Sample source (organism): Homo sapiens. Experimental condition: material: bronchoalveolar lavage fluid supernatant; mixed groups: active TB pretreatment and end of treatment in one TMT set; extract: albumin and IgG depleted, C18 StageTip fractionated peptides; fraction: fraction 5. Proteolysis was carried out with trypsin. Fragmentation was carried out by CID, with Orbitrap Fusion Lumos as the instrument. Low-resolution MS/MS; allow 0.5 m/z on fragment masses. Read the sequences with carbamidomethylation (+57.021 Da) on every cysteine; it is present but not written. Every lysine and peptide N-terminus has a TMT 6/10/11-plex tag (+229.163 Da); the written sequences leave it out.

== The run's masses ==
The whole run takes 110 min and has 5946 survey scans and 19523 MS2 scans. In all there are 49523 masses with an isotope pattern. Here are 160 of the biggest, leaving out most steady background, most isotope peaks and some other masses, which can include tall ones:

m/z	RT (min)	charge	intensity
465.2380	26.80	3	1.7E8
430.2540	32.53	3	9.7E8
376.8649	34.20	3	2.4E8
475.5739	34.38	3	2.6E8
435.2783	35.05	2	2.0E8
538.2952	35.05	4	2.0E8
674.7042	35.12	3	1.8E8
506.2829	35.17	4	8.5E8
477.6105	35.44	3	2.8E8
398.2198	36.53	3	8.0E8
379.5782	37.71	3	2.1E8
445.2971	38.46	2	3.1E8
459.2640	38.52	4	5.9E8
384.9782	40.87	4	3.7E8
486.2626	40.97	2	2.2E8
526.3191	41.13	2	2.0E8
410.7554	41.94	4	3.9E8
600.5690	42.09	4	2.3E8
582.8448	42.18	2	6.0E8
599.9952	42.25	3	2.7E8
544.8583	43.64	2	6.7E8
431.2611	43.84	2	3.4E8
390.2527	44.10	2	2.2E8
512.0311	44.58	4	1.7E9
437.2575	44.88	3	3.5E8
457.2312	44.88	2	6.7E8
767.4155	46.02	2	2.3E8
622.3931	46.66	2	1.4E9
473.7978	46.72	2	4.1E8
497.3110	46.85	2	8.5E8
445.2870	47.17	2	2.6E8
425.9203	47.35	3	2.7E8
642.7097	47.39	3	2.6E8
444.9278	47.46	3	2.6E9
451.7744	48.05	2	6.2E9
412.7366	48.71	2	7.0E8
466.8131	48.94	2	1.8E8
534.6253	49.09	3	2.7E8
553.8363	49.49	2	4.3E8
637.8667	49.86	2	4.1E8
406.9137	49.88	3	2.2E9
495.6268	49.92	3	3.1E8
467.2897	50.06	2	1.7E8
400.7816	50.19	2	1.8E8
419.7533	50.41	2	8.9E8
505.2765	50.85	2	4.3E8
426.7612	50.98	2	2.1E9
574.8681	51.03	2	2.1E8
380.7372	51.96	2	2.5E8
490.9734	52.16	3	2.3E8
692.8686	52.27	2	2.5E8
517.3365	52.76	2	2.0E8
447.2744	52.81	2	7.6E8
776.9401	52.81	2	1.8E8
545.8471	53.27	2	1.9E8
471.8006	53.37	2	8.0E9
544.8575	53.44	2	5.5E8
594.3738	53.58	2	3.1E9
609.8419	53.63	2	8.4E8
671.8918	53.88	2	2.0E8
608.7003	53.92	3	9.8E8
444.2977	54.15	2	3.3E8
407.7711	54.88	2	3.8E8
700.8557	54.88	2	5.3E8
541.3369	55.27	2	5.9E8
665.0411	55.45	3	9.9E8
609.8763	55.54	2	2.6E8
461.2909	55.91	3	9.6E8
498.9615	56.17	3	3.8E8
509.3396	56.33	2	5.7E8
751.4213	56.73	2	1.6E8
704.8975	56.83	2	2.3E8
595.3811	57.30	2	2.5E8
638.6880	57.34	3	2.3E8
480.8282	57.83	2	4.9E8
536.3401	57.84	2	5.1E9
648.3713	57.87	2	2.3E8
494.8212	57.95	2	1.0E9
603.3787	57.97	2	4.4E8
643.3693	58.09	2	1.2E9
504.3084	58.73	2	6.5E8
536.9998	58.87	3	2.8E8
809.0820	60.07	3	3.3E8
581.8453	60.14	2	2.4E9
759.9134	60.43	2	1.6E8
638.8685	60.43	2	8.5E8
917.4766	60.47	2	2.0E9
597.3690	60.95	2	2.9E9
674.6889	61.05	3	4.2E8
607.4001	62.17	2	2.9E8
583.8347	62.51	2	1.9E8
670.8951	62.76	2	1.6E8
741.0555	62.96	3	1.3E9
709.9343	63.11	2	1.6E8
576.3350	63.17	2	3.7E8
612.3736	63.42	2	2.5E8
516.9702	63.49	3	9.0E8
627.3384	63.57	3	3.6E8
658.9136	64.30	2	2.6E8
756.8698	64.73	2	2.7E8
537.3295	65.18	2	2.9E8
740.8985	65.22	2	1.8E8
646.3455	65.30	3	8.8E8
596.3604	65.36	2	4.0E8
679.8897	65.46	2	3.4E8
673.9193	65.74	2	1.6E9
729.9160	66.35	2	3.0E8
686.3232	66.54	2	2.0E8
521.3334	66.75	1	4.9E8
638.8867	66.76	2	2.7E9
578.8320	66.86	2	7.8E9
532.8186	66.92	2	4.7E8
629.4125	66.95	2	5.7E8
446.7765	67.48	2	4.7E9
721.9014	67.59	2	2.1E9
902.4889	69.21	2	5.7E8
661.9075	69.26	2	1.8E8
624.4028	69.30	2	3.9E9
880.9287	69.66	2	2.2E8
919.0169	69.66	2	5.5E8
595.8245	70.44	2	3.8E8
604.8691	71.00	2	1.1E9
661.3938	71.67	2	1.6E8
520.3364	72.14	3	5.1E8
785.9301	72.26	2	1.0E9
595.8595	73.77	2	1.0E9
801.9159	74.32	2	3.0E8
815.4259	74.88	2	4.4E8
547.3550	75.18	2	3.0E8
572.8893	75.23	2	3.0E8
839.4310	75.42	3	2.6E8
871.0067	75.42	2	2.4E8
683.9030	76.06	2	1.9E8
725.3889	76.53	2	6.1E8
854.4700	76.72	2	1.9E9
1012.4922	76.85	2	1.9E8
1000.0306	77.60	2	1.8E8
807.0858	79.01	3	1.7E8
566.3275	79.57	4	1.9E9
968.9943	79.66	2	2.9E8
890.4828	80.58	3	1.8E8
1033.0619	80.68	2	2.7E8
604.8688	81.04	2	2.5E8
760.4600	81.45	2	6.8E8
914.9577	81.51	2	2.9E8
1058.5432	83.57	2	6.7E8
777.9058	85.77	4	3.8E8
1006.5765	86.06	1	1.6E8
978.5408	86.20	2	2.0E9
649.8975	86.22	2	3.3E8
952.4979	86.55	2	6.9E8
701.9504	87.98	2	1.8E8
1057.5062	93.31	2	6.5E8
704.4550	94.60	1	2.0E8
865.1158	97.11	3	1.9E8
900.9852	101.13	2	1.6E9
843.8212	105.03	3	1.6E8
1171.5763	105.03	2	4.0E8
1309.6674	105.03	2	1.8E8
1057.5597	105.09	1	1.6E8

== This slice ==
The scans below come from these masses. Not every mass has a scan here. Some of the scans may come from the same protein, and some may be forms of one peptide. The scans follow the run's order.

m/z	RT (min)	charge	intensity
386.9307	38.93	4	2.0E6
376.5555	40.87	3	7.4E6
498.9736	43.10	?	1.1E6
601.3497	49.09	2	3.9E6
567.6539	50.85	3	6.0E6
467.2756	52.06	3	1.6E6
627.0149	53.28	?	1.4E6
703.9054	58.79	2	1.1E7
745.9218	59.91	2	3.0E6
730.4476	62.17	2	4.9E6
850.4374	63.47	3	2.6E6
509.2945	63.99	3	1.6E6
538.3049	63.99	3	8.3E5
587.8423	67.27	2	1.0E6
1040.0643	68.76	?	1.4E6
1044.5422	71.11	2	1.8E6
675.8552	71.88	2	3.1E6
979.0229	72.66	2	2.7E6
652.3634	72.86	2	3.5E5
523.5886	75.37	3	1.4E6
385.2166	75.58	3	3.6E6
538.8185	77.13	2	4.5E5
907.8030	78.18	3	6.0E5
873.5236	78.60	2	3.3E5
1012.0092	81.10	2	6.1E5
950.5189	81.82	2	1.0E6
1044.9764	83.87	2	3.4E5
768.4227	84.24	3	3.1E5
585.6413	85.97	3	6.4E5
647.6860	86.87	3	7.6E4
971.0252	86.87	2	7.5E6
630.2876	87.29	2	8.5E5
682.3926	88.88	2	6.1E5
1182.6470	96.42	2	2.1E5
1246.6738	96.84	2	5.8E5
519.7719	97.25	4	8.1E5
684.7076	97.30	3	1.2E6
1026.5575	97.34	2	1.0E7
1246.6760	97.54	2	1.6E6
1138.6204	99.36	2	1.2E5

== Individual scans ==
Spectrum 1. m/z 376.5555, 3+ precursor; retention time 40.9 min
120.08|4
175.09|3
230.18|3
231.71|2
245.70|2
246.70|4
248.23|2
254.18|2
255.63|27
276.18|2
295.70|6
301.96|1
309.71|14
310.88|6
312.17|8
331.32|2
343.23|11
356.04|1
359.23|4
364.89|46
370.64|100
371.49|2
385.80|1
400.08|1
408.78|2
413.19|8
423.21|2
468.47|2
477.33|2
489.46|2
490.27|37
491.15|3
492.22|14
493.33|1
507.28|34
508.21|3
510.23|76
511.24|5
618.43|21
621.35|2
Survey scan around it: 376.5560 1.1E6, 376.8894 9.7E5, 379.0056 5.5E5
Marked peaks: [(175.09, "y1 +R"), (312.17, "y2 +H"), (413.19, "y3 +T"), (510.23, "y4 +P"), (255.63, "y4++"), (343.23, "b1 +L"), (490.27, "b2 +F"), (618.43, "b3 +Q"), (309.71, "b3++"), (408.78, "b5++ +PT"), (477.33, "b6++ +H"), (492.22, "y4-H2O"), (370.64, "p-H2O+++"), (120.08, "Imm-F"), (491.15, "b2 iso1"), (493.33, "y4-H2O iso1"), (511.24, "y4 iso1")]
Ranking: {"LFQPTHR": "near certain, 99%"}

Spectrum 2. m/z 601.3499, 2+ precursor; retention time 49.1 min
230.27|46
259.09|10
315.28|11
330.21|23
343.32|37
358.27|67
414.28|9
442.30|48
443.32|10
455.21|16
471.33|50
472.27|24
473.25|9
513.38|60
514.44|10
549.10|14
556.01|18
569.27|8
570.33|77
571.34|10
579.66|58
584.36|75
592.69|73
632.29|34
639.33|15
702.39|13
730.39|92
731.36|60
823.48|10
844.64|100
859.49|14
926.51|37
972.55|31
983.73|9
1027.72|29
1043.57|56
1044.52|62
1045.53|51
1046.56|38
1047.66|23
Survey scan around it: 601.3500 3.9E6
Marked peaks: [(472.27, "y4"), (632.29, "y5 +C"), (731.36, "y6 +V"), (844.64, "y7 +L"), (358.27, "b1 +Q"), (471.33, "b2 +L"), (570.33, "b3 +V"), (730.39, "b4 +C"), (926.51, "b6 +PV"), (259.09, "y2-NH3"), (455.21, "y4-NH3"), (330.21, "a1"), (702.39, "a4"), (592.69, "p-H2O++"), (473.25, "y4 iso1"), (571.34, "b3 iso1")]
Ranking: {"QLVCPVTR": "near certain, 99%"}

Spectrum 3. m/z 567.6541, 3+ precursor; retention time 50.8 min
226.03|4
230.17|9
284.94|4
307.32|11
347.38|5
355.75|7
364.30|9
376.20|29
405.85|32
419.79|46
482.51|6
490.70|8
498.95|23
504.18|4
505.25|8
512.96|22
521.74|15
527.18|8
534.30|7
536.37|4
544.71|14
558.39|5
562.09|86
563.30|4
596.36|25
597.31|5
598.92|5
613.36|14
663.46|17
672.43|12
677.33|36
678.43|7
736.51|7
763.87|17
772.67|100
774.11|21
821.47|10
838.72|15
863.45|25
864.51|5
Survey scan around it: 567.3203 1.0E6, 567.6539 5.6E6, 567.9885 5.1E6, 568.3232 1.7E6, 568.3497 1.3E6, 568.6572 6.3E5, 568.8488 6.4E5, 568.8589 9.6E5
Marked peaks: [(376.20, "y1 +K"), (505.25, "y2 +E"), (677.33, "y4 +DG"), (863.45, "y5 +W"), (544.71, "y7++ +PQ"), (613.36, "b3 +RLN"), (307.32, "b3++"), (355.75, "b4++ +P"), (419.79, "b5++ +Q"), (512.96, "b6++ +W"), (598.92, "b8++ +DG"), (663.46, "b9++ +E"), (596.36, "b3-NH3"), (821.47, "b5-NH3"), (597.31, "b3-NH3 iso1"), (678.43, "y4 iso1"), (864.51, "y5 iso1")]
Ranking: {"RLNPQWDGEK": "near certain, 99%"}

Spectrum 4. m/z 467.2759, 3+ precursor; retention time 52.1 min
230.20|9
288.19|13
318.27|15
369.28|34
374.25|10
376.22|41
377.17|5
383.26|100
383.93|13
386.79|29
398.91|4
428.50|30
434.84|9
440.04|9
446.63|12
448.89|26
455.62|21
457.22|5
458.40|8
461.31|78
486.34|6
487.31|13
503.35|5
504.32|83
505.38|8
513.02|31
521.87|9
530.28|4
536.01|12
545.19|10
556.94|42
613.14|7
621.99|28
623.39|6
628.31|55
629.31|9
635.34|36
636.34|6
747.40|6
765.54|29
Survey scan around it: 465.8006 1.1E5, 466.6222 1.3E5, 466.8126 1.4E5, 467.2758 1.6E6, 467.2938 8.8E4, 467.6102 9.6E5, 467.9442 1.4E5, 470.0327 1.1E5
Marked peaks: [(376.22, "y1 +K"), (504.32, "y2 +Q"), (635.34, "y3 +M"), (318.27, "y3++"), (386.79, "y4++ +H"), (628.31, "b4"), (765.54, "b5 +H"), (383.26, "b5++"), (448.89, "b6++ +M"), (513.02, "b7++ +Q"), (486.34, "y2-H2O"), (487.31, "y2-NH3"), (747.40, "b5-H2O"), (374.25, "b5-H2O++"), (461.31, "p-H2O+++"), (377.17, "y1 iso1"), (505.38, "y2 iso1"), (629.31, "b4 iso1"), (636.34, "y3 iso1")]
Ranking: {"LLGDHMQK": "near certain, 99%"}

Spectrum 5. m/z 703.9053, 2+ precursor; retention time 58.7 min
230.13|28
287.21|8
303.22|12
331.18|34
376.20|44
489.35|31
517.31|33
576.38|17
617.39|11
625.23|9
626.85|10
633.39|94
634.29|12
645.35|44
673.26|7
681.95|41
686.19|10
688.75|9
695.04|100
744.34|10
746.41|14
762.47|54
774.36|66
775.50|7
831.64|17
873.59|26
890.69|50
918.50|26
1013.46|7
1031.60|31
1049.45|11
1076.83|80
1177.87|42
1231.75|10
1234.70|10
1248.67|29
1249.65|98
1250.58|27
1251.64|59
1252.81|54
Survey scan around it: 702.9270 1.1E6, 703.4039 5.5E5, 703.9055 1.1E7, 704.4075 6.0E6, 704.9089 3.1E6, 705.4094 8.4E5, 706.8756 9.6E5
Marked peaks: [(376.20, "y1 +K"), (576.38, "y3 +SL"), (633.39, "y4 +G"), (762.47, "y5 +E"), (890.69, "y6 +Q"), (331.18, "b1 +T"), (517.31, "b2 +W"), (645.35, "b3 +Q"), (774.36, "b4 +E"), (918.50, "b6 +GS"), (1031.60, "b7 +L"), (873.59, "y6-NH3"), (1013.46, "b7-H2O"), (303.22, "a1"), (617.39, "a3"), (746.41, "a4"), (489.35, "y2 or a2"), (695.04, "p-H2O++"), (634.29, "y4 iso1"), (775.50, "b4 iso1")]
Ranking: {"TWQEGSLK": "near certain, 99%"}

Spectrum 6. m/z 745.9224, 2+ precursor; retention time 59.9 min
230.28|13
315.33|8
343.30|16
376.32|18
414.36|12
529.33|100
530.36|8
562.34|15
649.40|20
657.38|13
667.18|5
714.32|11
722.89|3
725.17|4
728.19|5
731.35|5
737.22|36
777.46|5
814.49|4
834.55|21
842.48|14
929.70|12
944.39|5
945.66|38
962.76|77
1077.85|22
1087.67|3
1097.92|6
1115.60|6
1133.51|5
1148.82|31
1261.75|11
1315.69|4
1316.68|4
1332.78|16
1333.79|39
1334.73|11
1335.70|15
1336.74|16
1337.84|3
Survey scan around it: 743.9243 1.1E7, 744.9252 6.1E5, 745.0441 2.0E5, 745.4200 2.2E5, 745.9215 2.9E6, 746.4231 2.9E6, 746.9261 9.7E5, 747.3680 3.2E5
Marked peaks: [(376.32, "y1 +K"), (562.34, "y2 +W"), (649.40, "y3 +S"), (777.46, "y4 +Q"), (834.55, "y5 +G"), (962.76, "y6 +Q"), (1148.82, "y8 +AD"), (343.30, "b1 +L"), (414.36, "b2 +A"), (529.33, "b3 +D"), (657.38, "b4 +Q"), (714.32, "b5 +G"), (842.48, "b6 +Q"), (929.70, "b7 +S"), (1115.60, "b8 +W"), (315.33, "a1"), (814.49, "a6"), (1087.67, "a8"), (737.22, "p-H2O++"), (530.36, "b3 iso1")]
Ranking: {"LADQGQSWK": "near certain, 99%"}

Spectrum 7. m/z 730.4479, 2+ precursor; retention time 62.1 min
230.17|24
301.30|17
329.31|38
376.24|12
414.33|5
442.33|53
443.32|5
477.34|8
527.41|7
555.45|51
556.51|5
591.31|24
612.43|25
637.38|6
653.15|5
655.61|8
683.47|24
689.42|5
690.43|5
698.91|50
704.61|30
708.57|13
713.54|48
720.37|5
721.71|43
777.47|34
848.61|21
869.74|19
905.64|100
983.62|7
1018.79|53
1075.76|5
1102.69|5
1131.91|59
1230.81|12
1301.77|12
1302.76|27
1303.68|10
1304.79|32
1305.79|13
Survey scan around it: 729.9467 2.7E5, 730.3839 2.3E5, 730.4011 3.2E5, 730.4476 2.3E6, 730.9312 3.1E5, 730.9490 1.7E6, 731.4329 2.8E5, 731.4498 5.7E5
Marked peaks: [(376.24, "y1 +K"), (477.34, "y2 +T"), (591.31, "y3 +N"), (720.37, "y4 +E"), (777.47, "y5 +G"), (848.61, "y6 +A"), (905.64, "y7 +G"), (1018.79, "y8 +L"), (1131.91, "y9 +L"), (329.31, "b1 +V"), (442.33, "b2 +L"), (555.45, "b3 +L"), (612.43, "b4 +G"), (683.47, "b5 +A"), (869.74, "b7 +GE"), (983.62, "b8 +N"), (301.30, "a1"), (414.33, "a2"), (527.41, "a3"), (655.61, "a5"), (721.71, "p-H2O++"), (443.32, "b2 iso1"), (556.51, "b3 iso1")]
Ranking: {"VLLGAGENTK": "near certain, 99%"}

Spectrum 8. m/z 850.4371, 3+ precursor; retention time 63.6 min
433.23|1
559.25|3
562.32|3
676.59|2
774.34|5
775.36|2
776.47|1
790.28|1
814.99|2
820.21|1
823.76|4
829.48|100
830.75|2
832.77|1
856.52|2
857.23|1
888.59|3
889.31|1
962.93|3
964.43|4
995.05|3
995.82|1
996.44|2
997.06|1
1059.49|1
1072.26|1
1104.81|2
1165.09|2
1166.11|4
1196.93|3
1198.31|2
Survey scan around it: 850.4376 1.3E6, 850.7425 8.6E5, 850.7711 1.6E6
Marked peaks: [(562.32, "y3 +EGK"), (774.34, "y5 +PD"), (996.44, "y13++"), (559.25, "b3 +ITD"), (888.59, "b11++"), (775.36, "y5 iso1")]
Ranking: {"ITDNM(ox)FCAGYKPDEGK": "very likely, 90%"}

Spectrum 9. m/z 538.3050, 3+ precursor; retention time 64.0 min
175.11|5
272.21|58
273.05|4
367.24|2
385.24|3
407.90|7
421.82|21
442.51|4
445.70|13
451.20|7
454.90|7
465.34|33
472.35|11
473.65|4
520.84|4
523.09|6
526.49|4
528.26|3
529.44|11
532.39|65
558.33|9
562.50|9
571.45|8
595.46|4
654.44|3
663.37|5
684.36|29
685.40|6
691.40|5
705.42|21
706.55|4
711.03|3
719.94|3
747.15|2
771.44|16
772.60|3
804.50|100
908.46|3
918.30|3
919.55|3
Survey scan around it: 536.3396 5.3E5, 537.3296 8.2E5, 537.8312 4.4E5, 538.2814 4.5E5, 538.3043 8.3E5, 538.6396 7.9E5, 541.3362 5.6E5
Marked peaks: [(175.11, "y1 +R"), (472.35, "y4 +LAI"), (684.36, "y6 +PD"), (771.44, "y7 +S"), (908.46, "y8 +H"), (454.90, "y8++"), (528.26, "y9++ +F"), (558.33, "b3 +SQI"), (705.42, "b4 +F"), (421.82, "b5++ +H"), (465.34, "b6++ +S"), (571.45, "b8++ +PD"), (663.37, "b10++ +LA"), (719.94, "b11++ +I"), (445.70, "y8-H2O++"), (562.50, "b8-H2O++"), (654.44, "b10-H2O++"), (711.03, "b11-H2O++"), (532.39, "p-H2O+++"), (685.40, "y6 iso1"), (706.55, "b4 iso1"), (772.60, "y7 iso1")]
Ranking: {"SQIFHSPDLAIR": "near certain, 99%"}

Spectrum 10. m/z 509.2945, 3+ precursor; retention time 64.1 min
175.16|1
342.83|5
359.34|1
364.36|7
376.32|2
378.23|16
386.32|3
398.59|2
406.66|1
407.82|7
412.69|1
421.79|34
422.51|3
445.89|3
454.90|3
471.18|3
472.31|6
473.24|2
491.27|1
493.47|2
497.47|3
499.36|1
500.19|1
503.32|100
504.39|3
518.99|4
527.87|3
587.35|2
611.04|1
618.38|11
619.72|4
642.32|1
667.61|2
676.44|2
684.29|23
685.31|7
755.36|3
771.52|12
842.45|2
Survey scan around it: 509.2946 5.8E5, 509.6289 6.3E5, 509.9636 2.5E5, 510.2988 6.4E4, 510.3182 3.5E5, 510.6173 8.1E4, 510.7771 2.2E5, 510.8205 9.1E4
Relative to scan 9, this peptide measures about 87.03 Da lighter. The two peak together, so the shorter may have broken off the longer in the ion source. Recurring here: scan 9's y4, y6, y7 and y8++. Moved by the same mass, divided by the ion's charge: that scan's b3 to 471.18 (b2 here), b4 to 618.38 (b3 here), b5++ to 378.23 (b4++ here), b6++ to 421.79 (b5++ here), b8++ to 527.87 (b7++ here).
Marked peaks: [(472.31, "y4"), (587.35, "y5 +D"), (684.29, "y6 +P"), (342.83, "y6++"), (771.52, "y7 +S"), (386.32, "y7++"), (454.90, "y8++ +H"), (471.18, "b2 +QI"), (618.38, "b3 +F"), (755.36, "b4 +H"), (378.23, "b4++"), (842.45, "b5 +S"), (421.79, "b5++"), (527.87, "b7++ +PD"), (619.72, "b9++ +LA"), (676.44, "b10++ +I"), (445.89, "y8-H2O++"), (503.32, "p-H2O+++"), (473.24, "y4 iso1"), (685.31, "y6 iso1")]
Ranking: {"QIFHSPDLAIR": "near certain, 99%"}

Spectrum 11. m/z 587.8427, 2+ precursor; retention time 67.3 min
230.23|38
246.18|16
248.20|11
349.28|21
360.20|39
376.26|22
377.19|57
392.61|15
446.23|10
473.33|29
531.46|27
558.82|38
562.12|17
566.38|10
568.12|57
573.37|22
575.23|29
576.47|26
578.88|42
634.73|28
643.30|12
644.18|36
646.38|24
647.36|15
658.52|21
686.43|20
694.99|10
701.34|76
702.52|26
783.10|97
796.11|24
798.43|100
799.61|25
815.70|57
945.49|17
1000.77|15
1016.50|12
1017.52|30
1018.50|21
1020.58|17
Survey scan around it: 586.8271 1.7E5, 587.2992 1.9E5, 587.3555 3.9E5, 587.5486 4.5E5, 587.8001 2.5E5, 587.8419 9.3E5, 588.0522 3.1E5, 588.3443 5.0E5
Marked peaks: [(360.20, "y3 +GQR"), (701.34, "y6 +VLE"), (798.43, "y7 +P"), (377.19, "b1 +F"), (573.37, "b3 +PV"), (686.43, "b4 +L"), (349.28, "a1"), (446.23, "a2"), (578.88, "p-H2O++"), (702.52, "y6 iso1"), (799.61, "y7 iso1")]
Ranking: {"FPVLEGQR": "near certain, 99%"}

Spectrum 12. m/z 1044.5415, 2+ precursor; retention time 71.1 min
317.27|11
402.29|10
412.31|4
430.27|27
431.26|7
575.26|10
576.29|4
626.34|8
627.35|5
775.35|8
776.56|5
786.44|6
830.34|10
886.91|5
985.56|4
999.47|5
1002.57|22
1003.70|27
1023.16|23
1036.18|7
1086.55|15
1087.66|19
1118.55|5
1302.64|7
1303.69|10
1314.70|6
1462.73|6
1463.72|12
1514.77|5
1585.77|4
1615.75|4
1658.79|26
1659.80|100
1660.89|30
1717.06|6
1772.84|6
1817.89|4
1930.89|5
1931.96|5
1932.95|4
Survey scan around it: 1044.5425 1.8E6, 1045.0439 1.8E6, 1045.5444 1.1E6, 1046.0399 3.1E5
Marked peaks: [(575.26, "y5"), (775.35, "y7 +TV"), (1002.57, "y9 +QV"), (1302.64, "y12 +GQD"), (1462.73, "y13 +C"), (1658.79, "y15 +PV"), (830.34, "y15++"), (886.91, "y16++ +I"), (317.27, "b1 +S"), (430.27, "b2 +I"), (626.34, "b4 +PV"), (786.44, "b5 +C"), (1086.55, "b8 +GQD"), (985.56, "y9-NH3"), (412.31, "b2-H2O"), (402.29, "a2"), (431.26, "b2 iso1"), (576.29, "y5 iso1")]
Ranking: {"SIPVCGQDQVTVAMTPR": "very likely, 90%"}

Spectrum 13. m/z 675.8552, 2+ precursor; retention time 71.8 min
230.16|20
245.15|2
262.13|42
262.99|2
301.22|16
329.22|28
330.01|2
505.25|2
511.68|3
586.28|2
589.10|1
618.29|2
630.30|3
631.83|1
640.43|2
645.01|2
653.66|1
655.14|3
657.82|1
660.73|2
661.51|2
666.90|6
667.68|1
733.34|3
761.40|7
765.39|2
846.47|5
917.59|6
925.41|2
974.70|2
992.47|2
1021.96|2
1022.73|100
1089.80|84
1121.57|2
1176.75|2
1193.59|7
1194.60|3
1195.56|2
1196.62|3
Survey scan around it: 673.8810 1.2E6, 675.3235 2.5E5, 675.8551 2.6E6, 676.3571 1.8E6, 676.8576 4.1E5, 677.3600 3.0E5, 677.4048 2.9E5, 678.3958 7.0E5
Marked peaks: [(262.13, "y2 +SR"), (505.25, "y5 +AGD"), (618.29, "y6 +L"), (765.39, "y7 +F"), (511.68, "y9++ +PC"), (329.22, "b1 +V"), (586.28, "b3 +PC"), (733.34, "b4 +F"), (846.47, "b5 +L"), (917.59, "b6 +A"), (974.70, "b7 +G"), (1176.75, "b9 +DS"), (245.15, "y2-NH3"), (301.22, "a1"), (666.90, "p-H2O++")]
Ranking: {"VPCFLAGDSR": "near certain, 99%"}

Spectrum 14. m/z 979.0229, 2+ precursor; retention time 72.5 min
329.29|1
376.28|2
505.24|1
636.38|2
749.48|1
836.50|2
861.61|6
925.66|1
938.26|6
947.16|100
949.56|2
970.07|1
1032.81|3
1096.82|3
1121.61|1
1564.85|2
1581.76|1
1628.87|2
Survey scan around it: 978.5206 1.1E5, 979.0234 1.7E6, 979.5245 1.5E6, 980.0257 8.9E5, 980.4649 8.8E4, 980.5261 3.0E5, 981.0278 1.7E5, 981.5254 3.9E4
Marked peaks: [(376.28, "y1 +K"), (636.38, "y3 +ME"), (749.48, "y4 +I"), (836.50, "y5 +S"), (949.56, "y6 +L"), (1096.82, "y7 +M(ox)"), (1628.87, "y12"), (329.29, "b1 +V"), (861.61, "b6"), (1121.61, "b8 +M(ox)L"), (1581.76, "b12"), (1564.85, "b12-NH3")]
Ranking: {"VTTSQDM(ox)LSIMEK": "very likely, 90%"}

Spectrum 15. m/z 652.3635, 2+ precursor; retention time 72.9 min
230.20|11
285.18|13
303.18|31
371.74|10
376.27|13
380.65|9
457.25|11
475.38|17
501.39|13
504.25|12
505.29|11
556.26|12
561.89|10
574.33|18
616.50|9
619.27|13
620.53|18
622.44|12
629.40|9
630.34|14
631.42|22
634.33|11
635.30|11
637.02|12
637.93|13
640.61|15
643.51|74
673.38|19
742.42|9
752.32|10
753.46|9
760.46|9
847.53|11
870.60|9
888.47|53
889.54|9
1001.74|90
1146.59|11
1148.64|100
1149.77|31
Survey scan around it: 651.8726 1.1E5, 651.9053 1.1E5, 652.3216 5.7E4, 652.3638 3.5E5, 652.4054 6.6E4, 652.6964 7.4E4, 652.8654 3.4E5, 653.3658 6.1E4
Marked peaks: [(303.18, "y2 +FH"), (631.42, "y5 +SQI"), (574.33, "b4"), (673.38, "b5 +V"), (760.46, "b6 +S"), (888.47, "b7 +Q"), (1001.74, "b8 +I"), (1148.64, "b9 +F"), (285.18, "y2-H2O"), (556.26, "b4-H2O"), (742.42, "b6-H2O"), (643.51, "p-H2O++"), (889.54, "b7 iso1"), (1149.77, "b9 iso1")]
Ranking: {"GVTSVSQIFH": "near certain, 99%"}

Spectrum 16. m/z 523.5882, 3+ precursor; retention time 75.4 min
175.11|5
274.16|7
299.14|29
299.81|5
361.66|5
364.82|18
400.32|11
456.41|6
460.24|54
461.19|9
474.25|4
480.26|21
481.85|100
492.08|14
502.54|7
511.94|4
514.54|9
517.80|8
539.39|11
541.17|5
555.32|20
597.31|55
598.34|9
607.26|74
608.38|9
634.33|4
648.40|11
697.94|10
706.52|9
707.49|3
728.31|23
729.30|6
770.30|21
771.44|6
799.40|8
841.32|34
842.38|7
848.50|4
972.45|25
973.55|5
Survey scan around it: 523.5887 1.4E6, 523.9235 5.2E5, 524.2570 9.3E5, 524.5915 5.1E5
Marked peaks: [(175.11, "y1 +R"), (274.16, "y2 +V"), (460.24, "y3 +W"), (597.31, "y4 +H"), (299.14, "y4++"), (728.31, "y5 +M"), (364.82, "y5++"), (799.40, "y6 +A"), (400.32, "y6++"), (481.85, "y7++ +Y"), (539.39, "y8++ +D"), (607.26, "b3 +FDD"), (770.30, "b4 +Y"), (841.32, "b5 +A"), (972.45, "b6 +M"), (555.32, "b7++ +H"), (648.40, "b8++ +W"), (697.94, "b9++ +V"), (474.25, "b2-H2O"), (517.80, "p-H2O+++"), (461.19, "y3 iso1"), (598.34, "y4 iso1"), (608.38, "b3 iso1"), (729.30, "y5 iso1"), (771.44, "b4 iso1"), (842.38, "b5 iso1"), (973.55, "b6 iso1")]
Ranking: {"FDDYAMHWVR": "near certain, 99%"}

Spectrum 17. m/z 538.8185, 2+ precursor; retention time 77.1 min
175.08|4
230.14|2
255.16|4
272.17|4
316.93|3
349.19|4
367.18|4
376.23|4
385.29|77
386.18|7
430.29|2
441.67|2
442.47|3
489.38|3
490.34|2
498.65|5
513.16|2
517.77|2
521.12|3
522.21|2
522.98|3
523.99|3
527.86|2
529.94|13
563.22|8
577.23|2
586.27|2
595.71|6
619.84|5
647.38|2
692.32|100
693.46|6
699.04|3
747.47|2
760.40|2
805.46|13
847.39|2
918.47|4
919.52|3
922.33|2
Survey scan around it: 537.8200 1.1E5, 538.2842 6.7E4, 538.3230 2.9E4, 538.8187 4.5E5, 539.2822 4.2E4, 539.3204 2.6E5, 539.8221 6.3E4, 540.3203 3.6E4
Marked peaks: [(175.08, "y1 +R"), (272.17, "y2 +P"), (385.29, "y3 +L"), (647.38, "y5 +FD"), (760.40, "y6 +I"), (430.29, "b2 +SI"), (577.23, "b3 +F"), (692.32, "b4 +D"), (805.46, "b5 +L"), (255.16, "y2-NH3"), (367.18, "y3-H2O"), (529.94, "p-H2O++"), (386.18, "y3 iso1"), (693.46, "b4 iso1")]
Ranking: {"SIFDLPR": "near certain, 99%"}

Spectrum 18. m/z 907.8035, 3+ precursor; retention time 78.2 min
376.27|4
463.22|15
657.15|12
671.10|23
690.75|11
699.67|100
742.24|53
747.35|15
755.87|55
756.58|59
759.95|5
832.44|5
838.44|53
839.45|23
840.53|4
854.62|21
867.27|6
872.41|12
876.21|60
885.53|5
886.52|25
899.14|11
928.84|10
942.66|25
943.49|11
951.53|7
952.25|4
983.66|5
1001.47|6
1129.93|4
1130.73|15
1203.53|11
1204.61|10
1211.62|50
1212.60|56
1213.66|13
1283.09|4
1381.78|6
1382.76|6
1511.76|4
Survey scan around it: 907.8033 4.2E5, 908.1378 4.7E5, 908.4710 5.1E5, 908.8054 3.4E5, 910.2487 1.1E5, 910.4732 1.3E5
Marked peaks: [(376.27, "y1 +K"), (463.22, "y2 +S"), (838.44, "y5 +PYD"), (951.53, "y6 +L"), (1211.62, "y8 +PY"), (1381.78, "y10 +GL"), (759.95, "y11++ +H"), (1001.47, "b7"), (1203.53, "b9 +SD"), (671.10, "b10++ +H"), (699.67, "b11++ +G"), (755.87, "b12++ +L"), (942.66, "b15++ +PYL"), (1129.93, "b18++ +PYD"), (885.53, "b6-NH3"), (983.66, "b7-H2O"), (747.35, "b12-NH3++ or b12-H2O++"), (839.45, "y5 iso1"), (1204.61, "b9 iso1"), (1382.76, "y10 iso1")]
Ranking: {"MAVNQEVSDHGLPYLPYDSK": "very likely, 90%"}

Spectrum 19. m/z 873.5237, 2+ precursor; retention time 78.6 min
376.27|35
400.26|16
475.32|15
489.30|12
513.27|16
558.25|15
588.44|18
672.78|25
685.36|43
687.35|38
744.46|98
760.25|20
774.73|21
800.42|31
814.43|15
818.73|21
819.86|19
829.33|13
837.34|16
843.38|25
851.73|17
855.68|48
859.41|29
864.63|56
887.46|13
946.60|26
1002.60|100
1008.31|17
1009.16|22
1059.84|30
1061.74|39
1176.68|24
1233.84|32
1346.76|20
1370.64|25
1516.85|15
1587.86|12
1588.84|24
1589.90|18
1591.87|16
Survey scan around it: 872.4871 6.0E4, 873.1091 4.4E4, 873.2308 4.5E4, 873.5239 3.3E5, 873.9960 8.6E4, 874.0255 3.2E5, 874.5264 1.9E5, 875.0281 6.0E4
Marked peaks: [(376.27, "y1 +K"), (489.30, "y2 +L"), (774.73, "y5 +TAL"), (1061.74, "y8 +ASE"), (1176.68, "y9 +D"), (1233.84, "y10 +G"), (1346.76, "y11 +I"), (400.26, "b2 +AV"), (513.27, "b3 +I"), (685.36, "b5 +GD"), (843.38, "b7 +AS"), (1370.64, "b12"), (864.63, "p-H2O++")]
Ranking: {"AVIGDASETALLK": "near certain, 99%"}

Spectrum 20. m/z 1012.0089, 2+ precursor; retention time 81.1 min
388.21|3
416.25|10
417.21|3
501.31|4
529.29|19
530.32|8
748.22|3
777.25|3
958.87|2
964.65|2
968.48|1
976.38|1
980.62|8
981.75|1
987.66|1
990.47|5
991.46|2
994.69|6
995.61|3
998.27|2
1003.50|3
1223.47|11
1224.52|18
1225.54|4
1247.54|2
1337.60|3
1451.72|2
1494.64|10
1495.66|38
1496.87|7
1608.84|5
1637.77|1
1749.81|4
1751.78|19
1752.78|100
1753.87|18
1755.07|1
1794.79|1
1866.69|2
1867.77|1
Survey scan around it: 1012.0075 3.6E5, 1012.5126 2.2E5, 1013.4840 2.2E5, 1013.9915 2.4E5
Marked peaks: [(1494.64, "y13"), (748.22, "y13++"), (416.25, "b1 +W"), (529.29, "b2 +I"), (1751.78, "b13"), (388.21, "a1"), (501.31, "a2"), (1608.84, "a12"), (417.21, "b1 iso1"), (530.32, "b2 iso1")]
Ranking: {"WIPPYQGYSESVDPR": "toss-up, 60%"}

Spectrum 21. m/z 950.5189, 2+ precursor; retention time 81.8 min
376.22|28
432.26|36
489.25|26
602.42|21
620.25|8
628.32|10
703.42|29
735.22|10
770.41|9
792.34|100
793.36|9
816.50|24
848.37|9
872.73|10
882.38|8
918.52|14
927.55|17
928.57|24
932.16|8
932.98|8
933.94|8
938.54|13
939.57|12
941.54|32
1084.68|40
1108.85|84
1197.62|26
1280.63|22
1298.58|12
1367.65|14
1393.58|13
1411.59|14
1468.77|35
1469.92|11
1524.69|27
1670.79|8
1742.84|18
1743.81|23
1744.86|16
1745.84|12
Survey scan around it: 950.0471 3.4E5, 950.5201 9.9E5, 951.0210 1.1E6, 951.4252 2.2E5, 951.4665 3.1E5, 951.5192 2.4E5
Marked peaks: [(376.22, "y1 +K"), (489.25, "y2 +L"), (602.42, "y3 +L"), (703.42, "y4 +T"), (816.50, "y5 +I"), (1108.85, "y7 +YE"), (1367.65, "y10 +SGD"), (1468.77, "y11 +T"), (432.26, "b2 +SD"), (620.25, "b4 +TS"), (792.34, "b6 +GD"), (1197.62, "b9 +YEI"), (1298.58, "b10 +T"), (1411.59, "b11 +L"), (1524.69, "b12 +L"), (927.55, "y6-H2O"), (928.57, "y6-NH3"), (1393.58, "b11-H2O"), (1280.63, "y9 or b10-H2O"), (941.54, "p-H2O++"), (793.36, "b6 iso1"), (1469.92, "y11 iso1")]
Ranking: {"SDTSGDYEITLLK": "near certain, 99%"}

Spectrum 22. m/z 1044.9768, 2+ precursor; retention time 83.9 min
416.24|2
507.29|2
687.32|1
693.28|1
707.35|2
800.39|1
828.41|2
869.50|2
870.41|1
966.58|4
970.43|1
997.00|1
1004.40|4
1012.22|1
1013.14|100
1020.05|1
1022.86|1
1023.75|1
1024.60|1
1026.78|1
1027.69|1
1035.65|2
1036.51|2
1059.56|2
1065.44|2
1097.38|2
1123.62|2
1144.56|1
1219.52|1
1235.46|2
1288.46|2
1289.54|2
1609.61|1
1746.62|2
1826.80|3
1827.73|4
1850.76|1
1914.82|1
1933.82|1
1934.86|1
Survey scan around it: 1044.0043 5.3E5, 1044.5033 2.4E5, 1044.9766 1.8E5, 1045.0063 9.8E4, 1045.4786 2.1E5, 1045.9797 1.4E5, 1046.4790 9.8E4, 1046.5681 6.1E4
Marked peaks: [(693.28, "y6"), (1065.44, "y9 +VSW"), (416.24, "b1 +W"), (707.35, "b3 +YQ"), (1123.62, "b7"), (1914.82, "b14")]
Ranking: {"WYQM(ox)GIVSWGEGCDR": "very likely, 90%"}

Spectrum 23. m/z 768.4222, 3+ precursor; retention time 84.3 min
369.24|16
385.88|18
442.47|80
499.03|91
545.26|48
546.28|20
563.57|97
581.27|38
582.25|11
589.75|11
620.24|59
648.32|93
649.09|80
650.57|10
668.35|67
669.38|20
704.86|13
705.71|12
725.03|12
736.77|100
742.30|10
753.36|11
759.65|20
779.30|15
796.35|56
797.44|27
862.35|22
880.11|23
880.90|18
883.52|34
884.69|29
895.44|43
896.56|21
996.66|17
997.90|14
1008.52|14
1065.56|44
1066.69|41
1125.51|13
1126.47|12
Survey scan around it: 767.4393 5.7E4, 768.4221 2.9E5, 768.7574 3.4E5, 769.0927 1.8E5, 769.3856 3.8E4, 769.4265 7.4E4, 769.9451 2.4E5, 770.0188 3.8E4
Marked peaks: [(369.24, "y3 +GHR"), (581.27, "y5 +PD"), (668.35, "y6 +S"), (796.35, "y7 +Q"), (895.44, "y8 +V"), (1008.52, "y9 +L"), (1065.56, "y10 +G"), (589.75, "y11++ +L"), (880.11, "y16++"), (545.26, "b3 +VTD"), (385.88, "b5++ +PQ"), (883.52, "b6 +L"), (1125.51, "b8 +LE"), (620.24, "b9++ +L"), (648.32, "b10++ +G"), (704.86, "b11++ +L"), (862.35, "b14++ +VQS"), (779.30, "y7-NH3"), (753.36, "b5-NH3"), (996.66, "b7 or b17++"), (546.28, "b3 iso1"), (582.25, "y5 iso1"), (669.38, "y6 iso1"), (797.44, "y7 iso1"), (896.56, "y8 iso1")]
Ranking: {"VTDPQLLELGLVQSPDGHR": "near certain, 99%"}

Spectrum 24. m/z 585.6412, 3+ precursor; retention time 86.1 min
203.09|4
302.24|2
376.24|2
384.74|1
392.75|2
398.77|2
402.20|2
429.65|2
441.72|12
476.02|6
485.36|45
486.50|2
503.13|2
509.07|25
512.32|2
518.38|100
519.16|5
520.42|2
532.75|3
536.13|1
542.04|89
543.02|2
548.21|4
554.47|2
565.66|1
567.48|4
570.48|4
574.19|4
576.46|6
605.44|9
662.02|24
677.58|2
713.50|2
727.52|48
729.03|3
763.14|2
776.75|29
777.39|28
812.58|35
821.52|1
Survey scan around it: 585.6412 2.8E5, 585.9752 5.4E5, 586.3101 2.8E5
Marked peaks: [(203.09, "y2 +AL"), (302.24, "y3 +V"), (677.58, "y12++"), (402.20, "b2 +GD"), (398.77, "b6++"), (605.44, "b9++ +FEH"), (662.02, "b10++ +L"), (441.72, "b10+++"), (727.52, "b11++ +M"), (485.36, "b11+++"), (776.75, "b12++ +V"), (518.38, "b12+++"), (542.04, "b13+++ +A"), (812.58, "b13++ or y7")]
Ranking: {"GDLSGHFEHLMVAL": "near certain, 99%"}

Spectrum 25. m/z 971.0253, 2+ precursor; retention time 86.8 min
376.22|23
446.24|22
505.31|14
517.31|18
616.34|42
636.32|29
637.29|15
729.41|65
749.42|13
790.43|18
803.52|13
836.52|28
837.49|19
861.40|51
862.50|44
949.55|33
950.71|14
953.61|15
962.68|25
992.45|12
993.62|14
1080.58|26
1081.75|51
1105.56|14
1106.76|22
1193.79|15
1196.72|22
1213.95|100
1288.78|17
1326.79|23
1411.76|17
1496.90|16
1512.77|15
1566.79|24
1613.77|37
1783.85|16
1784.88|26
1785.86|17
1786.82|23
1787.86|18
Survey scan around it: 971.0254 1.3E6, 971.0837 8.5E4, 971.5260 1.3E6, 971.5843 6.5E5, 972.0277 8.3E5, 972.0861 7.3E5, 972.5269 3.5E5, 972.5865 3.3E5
Against scan 14, the neutral mass is about 16.00 Da lighter. Shared peaks include that scan's b6, y1, y3, y4, y5 and y6. Moved by the same mass: scan 14's b8 to 1105.56, y7 to 1080.58.
Marked peaks: [(376.22, "y1 +K"), (505.31, "y2 +E"), (636.32, "y3 +M"), (749.42, "y4 +I"), (836.52, "y5 +S"), (949.55, "y6 +L"), (1080.58, "y7 +M"), (861.40, "b6"), (992.45, "b7 +M"), (1105.56, "b8 +L"), (729.41, "b5-NH3"), (637.29, "y3 iso1"), (837.49, "y5 iso1"), (950.71, "y6 iso1")]
Ranking: {"VTTSQDMLSIMEK": "near certain, 99%"}

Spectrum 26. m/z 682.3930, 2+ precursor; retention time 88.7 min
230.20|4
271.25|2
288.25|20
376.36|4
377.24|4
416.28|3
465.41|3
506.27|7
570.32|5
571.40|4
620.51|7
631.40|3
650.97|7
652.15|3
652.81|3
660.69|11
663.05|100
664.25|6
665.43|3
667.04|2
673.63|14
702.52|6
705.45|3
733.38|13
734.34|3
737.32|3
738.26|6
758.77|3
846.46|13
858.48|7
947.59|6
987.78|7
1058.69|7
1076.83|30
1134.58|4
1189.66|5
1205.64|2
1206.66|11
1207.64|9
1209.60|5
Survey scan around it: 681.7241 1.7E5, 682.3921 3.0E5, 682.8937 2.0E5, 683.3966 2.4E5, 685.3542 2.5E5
Marked peaks: [(288.25, "y2 +LR"), (631.40, "y5 +ITE"), (858.48, "y7 +NI"), (377.24, "b1 +F"), (506.27, "b2 +E"), (733.38, "b4 +NI"), (846.46, "b5 +I"), (947.59, "b6 +T"), (1076.83, "b7 +E"), (1189.66, "b8 +L"), (271.25, "y2-NH3"), (1058.69, "b7-H2O"), (705.45, "a4"), (673.63, "p-H2O++"), (734.34, "b4 iso1")]
Ranking: {"FENIITELR": "near certain, 99%"}

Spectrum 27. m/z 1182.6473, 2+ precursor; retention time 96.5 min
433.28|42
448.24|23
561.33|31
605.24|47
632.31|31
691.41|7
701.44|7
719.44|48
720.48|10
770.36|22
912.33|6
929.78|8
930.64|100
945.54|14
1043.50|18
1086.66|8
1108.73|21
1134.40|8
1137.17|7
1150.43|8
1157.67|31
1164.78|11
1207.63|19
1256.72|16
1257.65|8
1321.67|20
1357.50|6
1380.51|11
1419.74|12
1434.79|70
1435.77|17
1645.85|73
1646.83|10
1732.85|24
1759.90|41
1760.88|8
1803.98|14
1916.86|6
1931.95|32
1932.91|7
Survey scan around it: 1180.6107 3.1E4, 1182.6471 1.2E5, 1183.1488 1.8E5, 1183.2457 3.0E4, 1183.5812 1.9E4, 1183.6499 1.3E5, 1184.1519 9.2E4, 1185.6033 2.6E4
Marked peaks: [(433.28, "y2 +GK"), (605.24, "y4 +GN(deam)"), (930.64, "y7 +PIN(deam)"), (1043.50, "y8 +L"), (1157.67, "y9 +N"), (1256.72, "y10 +V"), (1419.74, "y11 +Y"), (1645.85, "y13 +PE"), (1732.85, "y14 +S"), (1803.98, "y15 +A"), (1916.86, "y16 +L"), (448.24, "b2 +AF"), (561.33, "b3 +L"), (632.31, "b4 +A"), (719.44, "b5 +S"), (945.54, "b7 +PE"), (1108.73, "b8 +Y"), (1207.63, "b9 +V"), (1321.67, "b10 +N"), (1434.79, "b11 +L"), (1759.90, "b14 +PIN(deam)"), (1931.95, "b16 +GN(deam)"), (912.33, "y7-H2O"), (701.44, "b5-H2O"), (691.41, "a5"), (1257.65, "y10 iso1"), (1435.77, "b11 iso1"), (1646.83, "y13 iso1"), (1760.88, "b14 iso1"), (1932.91, "b16 iso1")]
Ranking: {"AFLASPEYVNLPIN(deam)GN(deam)GK": "near certain, 99%"}

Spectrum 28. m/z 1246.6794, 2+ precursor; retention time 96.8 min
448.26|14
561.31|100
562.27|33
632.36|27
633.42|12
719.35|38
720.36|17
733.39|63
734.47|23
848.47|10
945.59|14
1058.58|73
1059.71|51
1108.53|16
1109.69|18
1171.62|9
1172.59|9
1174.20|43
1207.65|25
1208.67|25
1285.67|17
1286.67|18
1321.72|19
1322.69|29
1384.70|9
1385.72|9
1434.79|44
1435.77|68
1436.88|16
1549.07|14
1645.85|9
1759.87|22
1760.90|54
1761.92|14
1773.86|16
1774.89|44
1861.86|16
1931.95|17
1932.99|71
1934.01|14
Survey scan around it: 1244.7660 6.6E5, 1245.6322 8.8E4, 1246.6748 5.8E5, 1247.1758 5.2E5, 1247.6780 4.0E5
Against scan 27, this peptide measures about 128.06 Da heavier. Shared peaks include that scan's b4, b5, b7, b8, b9, b10, b11 and b14. Shifted by that mass: scan 27's y4 to 733.39 (y5 here), y7 to 1058.58 (y8 here), y8 to 1171.62 (y9 here), y9 to 1285.67 (y10 here), y10 to 1384.70 (y11 here).
Marked peaks: [(733.39, "y5"), (848.47, "y6 +N(deam)"), (1058.58, "y8 +PI"), (1171.62, "y9 +L"), (1285.67, "y10 +N"), (1384.70, "y11 +V"), (1773.86, "y14 +PEY"), (448.26, "b2 +AF"), (632.36, "b4 +LA"), (719.35, "b5 +S"), (945.59, "b7 +PE"), (1108.53, "b8 +Y"), (1207.65, "b9 +V"), (1321.72, "b10 +N"), (1434.79, "b11 +L"), (1759.87, "b14 +PIN(deam)"), (561.31, "y3 or b3"), (1931.95, "y16 or b16"), (633.42, "b4 iso1"), (720.36, "b5 iso1"), (734.47, "y5 iso1"), (1059.71, "y8 iso1"), (1385.72, "y11 iso1")]
Ranking: {"AFLASPEYVNLPIN(deam)GN(deam)GKQ": "toss-up, 50%", "AFLASPEYVNLPIN(deam)GNGKQ(deam)": "toss-up, 45%"}

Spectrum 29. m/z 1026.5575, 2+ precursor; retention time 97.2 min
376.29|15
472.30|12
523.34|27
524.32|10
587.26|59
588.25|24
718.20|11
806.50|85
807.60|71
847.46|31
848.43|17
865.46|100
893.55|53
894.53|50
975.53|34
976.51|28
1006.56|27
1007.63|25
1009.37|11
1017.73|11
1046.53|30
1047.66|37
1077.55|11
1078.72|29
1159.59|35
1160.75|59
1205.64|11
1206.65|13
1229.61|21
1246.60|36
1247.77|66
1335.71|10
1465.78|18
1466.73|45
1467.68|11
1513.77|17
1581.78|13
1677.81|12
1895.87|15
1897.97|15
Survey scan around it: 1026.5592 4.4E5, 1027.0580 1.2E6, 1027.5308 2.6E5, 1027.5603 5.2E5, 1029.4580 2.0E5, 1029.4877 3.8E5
Marked peaks: [(376.29, "y1 +K"), (523.34, "y2 +F"), (806.50, "y5 +PSV"), (893.55, "y6 +S"), (1006.56, "y7 +L"), (1077.55, "y8 +A"), (1205.64, "y9 +Q"), (1465.78, "y11 +ME"), (472.30, "b2 +LE"), (587.26, "b3 +D"), (718.20, "b4 +M"), (847.46, "b5 +E"), (975.53, "b6 +Q"), (1046.53, "b7 +A"), (1159.59, "b8 +L"), (1246.60, "b9 +S"), (1229.61, "b9-NH3"), (1017.73, "p-H2O++"), (524.32, "y2 iso1"), (588.25, "b3 iso1"), (848.43, "b5 iso1")]
Ranking: {"LEDMEQALSPSVFK": "near certain, 99%"}

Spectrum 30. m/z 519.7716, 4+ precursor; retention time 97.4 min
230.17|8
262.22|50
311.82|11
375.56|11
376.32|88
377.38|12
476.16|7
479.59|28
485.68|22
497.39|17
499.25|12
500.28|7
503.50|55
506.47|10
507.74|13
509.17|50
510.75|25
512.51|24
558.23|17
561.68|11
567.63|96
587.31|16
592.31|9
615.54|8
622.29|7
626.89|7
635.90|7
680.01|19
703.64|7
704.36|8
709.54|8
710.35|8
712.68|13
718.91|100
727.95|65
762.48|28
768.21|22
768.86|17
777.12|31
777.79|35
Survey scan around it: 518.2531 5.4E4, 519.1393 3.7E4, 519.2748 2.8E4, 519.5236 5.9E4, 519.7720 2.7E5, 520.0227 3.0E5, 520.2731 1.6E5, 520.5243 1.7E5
Marked peaks: [(376.32, "y1 +K"), (262.22, "y2++ +F"), (622.29, "y3 +V"), (311.82, "y3++"), (709.54, "y4 +S"), (680.01, "y10++"), (587.31, "b3 +LED"), (592.31, "b8++"), (635.90, "b9++ +S"), (727.95, "b11++ +PS"), (777.79, "b12++ +V"), (626.89, "b9-H2O++"), (718.91, "b11-H2O++"), (377.38, "y1 iso1")]
Ranking: {"LEDMEQALSPSVFK plus an aluminium ion in place of three protons (+23.958 Da), site not determined": "very likely, 90%"}

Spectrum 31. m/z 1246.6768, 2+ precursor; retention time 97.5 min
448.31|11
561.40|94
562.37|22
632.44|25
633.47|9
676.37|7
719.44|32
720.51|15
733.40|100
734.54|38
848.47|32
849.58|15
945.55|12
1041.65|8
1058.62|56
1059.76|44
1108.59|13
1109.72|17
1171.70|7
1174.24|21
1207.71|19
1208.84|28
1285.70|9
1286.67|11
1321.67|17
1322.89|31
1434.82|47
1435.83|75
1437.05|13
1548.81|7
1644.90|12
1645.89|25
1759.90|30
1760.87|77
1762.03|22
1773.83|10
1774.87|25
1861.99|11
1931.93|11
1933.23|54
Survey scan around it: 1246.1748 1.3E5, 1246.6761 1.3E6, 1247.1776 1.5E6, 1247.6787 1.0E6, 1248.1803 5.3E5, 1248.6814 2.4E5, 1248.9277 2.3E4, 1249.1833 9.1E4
Compared with scan 27, the neutral mass is about 128.06 Da heavier. Shared peaks include scan 27's b4, b5, b7, b8, b9, b10, b11 and b14. Shifted by that mass: that scan's y4 to 733.40 (y5 here), y7 to 1058.62 (y8 here), y8 to 1171.70 (y9 here), y9 to 1285.70 (y10 here), y13 to 1773.83 (y14 here).
Marked peaks: [(676.37, "y4"), (733.40, "y5 +G"), (848.47, "y6 +N(deam)"), (1058.62, "y8 +PI"), (1171.70, "y9 +L"), (1285.70, "y10 +N"), (1773.83, "y14"), (448.31, "b2 +AF"), (632.44, "b4 +LA"), (719.44, "b5 +S"), (945.55, "b7 +PE"), (1108.59, "b8 +Y"), (1207.71, "b9 +V"), (1321.67, "b10 +N"), (1434.82, "b11 +L"), (1644.90, "b13 +PI"), (1759.90, "b14 +N(deam)"), (1041.65, "y8-NH3"), (561.40, "y3 or b3"), (1931.93, "y16 or b16"), (633.47, "b4 iso1"), (720.51, "b5 iso1"), (734.54, "y5 iso1"), (849.58, "y6 iso1"), (1059.76, "y8 iso1")]
Ranking: {"AFLASPEYVNLPIN(deam)GN(deam)GKQ": "toss-up, 60%", "AFLASPEYVNLPIN(deam)GNGKQ(deam)": "toss-up, 40%"}

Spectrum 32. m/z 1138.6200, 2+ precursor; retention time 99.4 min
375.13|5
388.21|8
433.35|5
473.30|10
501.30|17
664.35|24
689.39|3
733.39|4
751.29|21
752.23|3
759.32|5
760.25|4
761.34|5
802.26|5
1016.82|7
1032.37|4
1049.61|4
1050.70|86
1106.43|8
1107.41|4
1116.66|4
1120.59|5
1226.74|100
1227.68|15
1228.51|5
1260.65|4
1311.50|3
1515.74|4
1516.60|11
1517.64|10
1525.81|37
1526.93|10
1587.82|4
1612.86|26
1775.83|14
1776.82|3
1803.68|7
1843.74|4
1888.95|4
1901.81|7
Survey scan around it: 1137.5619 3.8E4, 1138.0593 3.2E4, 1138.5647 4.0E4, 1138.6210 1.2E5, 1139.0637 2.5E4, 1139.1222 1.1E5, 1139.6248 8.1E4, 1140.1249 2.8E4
Marked peaks: [(375.13, "y3 +TVR"), (689.39, "y6 +QAD"), (802.26, "y7 +L"), (1226.74, "y11"), (1525.81, "y14 +PSD"), (1612.86, "y15 +S"), (1775.83, "y16 +Y"), (1888.95, "y17 +L"), (388.21, "b2 +SA"), (501.30, "b3 +L"), (664.35, "b4 +Y"), (751.29, "b5 +S"), (1050.70, "b8 +PSD"), (1260.65, "b10 +PL"), (1587.82, "b13 +TLL"), (1901.81, "b16 +QAD"), (733.39, "b5-H2O"), (1032.37, "b8-H2O"), (473.30, "a3"), (752.23, "b5 iso1"), (1227.68, "y11 iso1"), (1526.93, "y14 iso1"), (1776.82, "y16 iso1")]
Ranking: {"SALYSPSDPLTLLQADTVR": "near certain, 99%"}

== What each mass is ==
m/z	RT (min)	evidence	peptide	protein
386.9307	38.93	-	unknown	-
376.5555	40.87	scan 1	LFQPTHR	LPO
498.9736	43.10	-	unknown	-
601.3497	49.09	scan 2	QLVCPVTR	CPN2
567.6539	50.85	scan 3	RLNPQWDGEK	LPO
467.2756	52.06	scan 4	LLGDHMQK	LPO
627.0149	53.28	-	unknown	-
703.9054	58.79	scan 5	TWQEGSLK	GSTP1
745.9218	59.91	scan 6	LADQGQSWK	GSTP1
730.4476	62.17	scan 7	VLLGAGENTK	SERPING1
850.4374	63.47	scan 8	ITDNM(ox)FCAGYKPDEGK	F2
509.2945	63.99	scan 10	QIFHSPDLAIR	SERPING1
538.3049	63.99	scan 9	SQIFHSPDLAIR	SERPING1
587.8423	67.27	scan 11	FPVLEGQR	QSOX1
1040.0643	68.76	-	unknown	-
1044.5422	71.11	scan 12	SIPVCGQDQVTVAMTPR	F2
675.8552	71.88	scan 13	VPCFLAGDSR	LPO
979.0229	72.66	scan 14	VTTSQDM(ox)LSIMEK	SERPING1
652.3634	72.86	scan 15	GVTSVSQIFH	SERPING1
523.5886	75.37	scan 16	FDDYAMHWVR	IGHV3-43D (or a close relative)
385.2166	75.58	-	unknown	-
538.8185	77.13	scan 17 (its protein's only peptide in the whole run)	SIFDLPR	TPMT (rests on one peptide)
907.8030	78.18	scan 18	MAVNQEVSDHGLPYLPYDSK	LPO
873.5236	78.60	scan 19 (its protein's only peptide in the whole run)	AVIGDASETALLK	ATP12A (rests on one peptide)
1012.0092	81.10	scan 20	WIPPYQGYSESVDPR (uncertain)	LPO, if the peptide is right
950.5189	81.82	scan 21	SDTSGDYEITLLK	ANXA3
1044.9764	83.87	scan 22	WYQM(ox)GIVSWGEGCDR	F2
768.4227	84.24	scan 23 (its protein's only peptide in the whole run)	VTDPQLLELGLVQSPDGHR	BPIFA1 (rests on one peptide)
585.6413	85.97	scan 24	GDLSGHFEHLMVAL	ANXA3
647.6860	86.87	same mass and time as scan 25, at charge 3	VTTSQDMLSIMEK	SERPING1
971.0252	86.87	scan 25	VTTSQDMLSIMEK	SERPING1
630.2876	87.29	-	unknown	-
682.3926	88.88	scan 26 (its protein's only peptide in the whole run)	FENIITELR	ABCA13 (rests on one peptide)
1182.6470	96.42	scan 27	AFLASPEYVNLPIN(deam)GN(deam)GK	GSTP1
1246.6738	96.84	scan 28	AFLASPEYVNLPIN(deam)GN(deam)GKQ (site uncertain)	GSTP1
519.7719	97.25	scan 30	LEDMEQALSPSVFK, carrying an aluminium ion in place of three protons (+23.958 Da) at an undetermined site	SERPING1
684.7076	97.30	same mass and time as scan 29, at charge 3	LEDMEQALSPSVFK	SERPING1
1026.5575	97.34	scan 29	LEDMEQALSPSVFK	SERPING1
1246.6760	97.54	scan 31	AFLASPEYVNLPIN(deam)GN(deam)GKQ (site uncertain)	GSTP1
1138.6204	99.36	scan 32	SALYSPSDPLTLLQADTVR	QSOX1

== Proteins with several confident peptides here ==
- Scans 1, 3, 4, 13 and 18: 5 peptides of Lactoperoxidase (LPO, P22079). These scans cover residues 330-349, 363-372, 399-408, 433-440 and 538-544 of its 712 residues. Scan 20 may belong here too.
- Scans 5, 6, 27, 28 and 31: 4 peptides of Glutathione S-transferase P (GSTP1, P09211). These scans cover residues 22-30, 38-45 and 192-210 of its 210 residues.
- Scans 7, 9, 10, 14, 15, 25, 29 and 30: 6 peptides of Plasma protease C1 inhibitor (SERPING1, P05155). These scans cover residues 181-190, 217-233, 367-380 and 403-415 of its 500 residues.
- Scans 8, 12 and 22: 3 peptides of Prothrombin (F2, P00734). These scans cover residues 182-198, 544-559 and 582-596 of its 622 residues.
- Scans 11 and 32: 2 peptides of Sulfhydryl oxidase 1 (QSOX1, O00391). These scans cover residues 33-51 and 319-326 of its 747 residues.
- Scans 21 and 24: 2 peptides of Annexin A3 (ANXA3, P12429). These scans cover residues 74-87 and 305-317 of its 323 residues.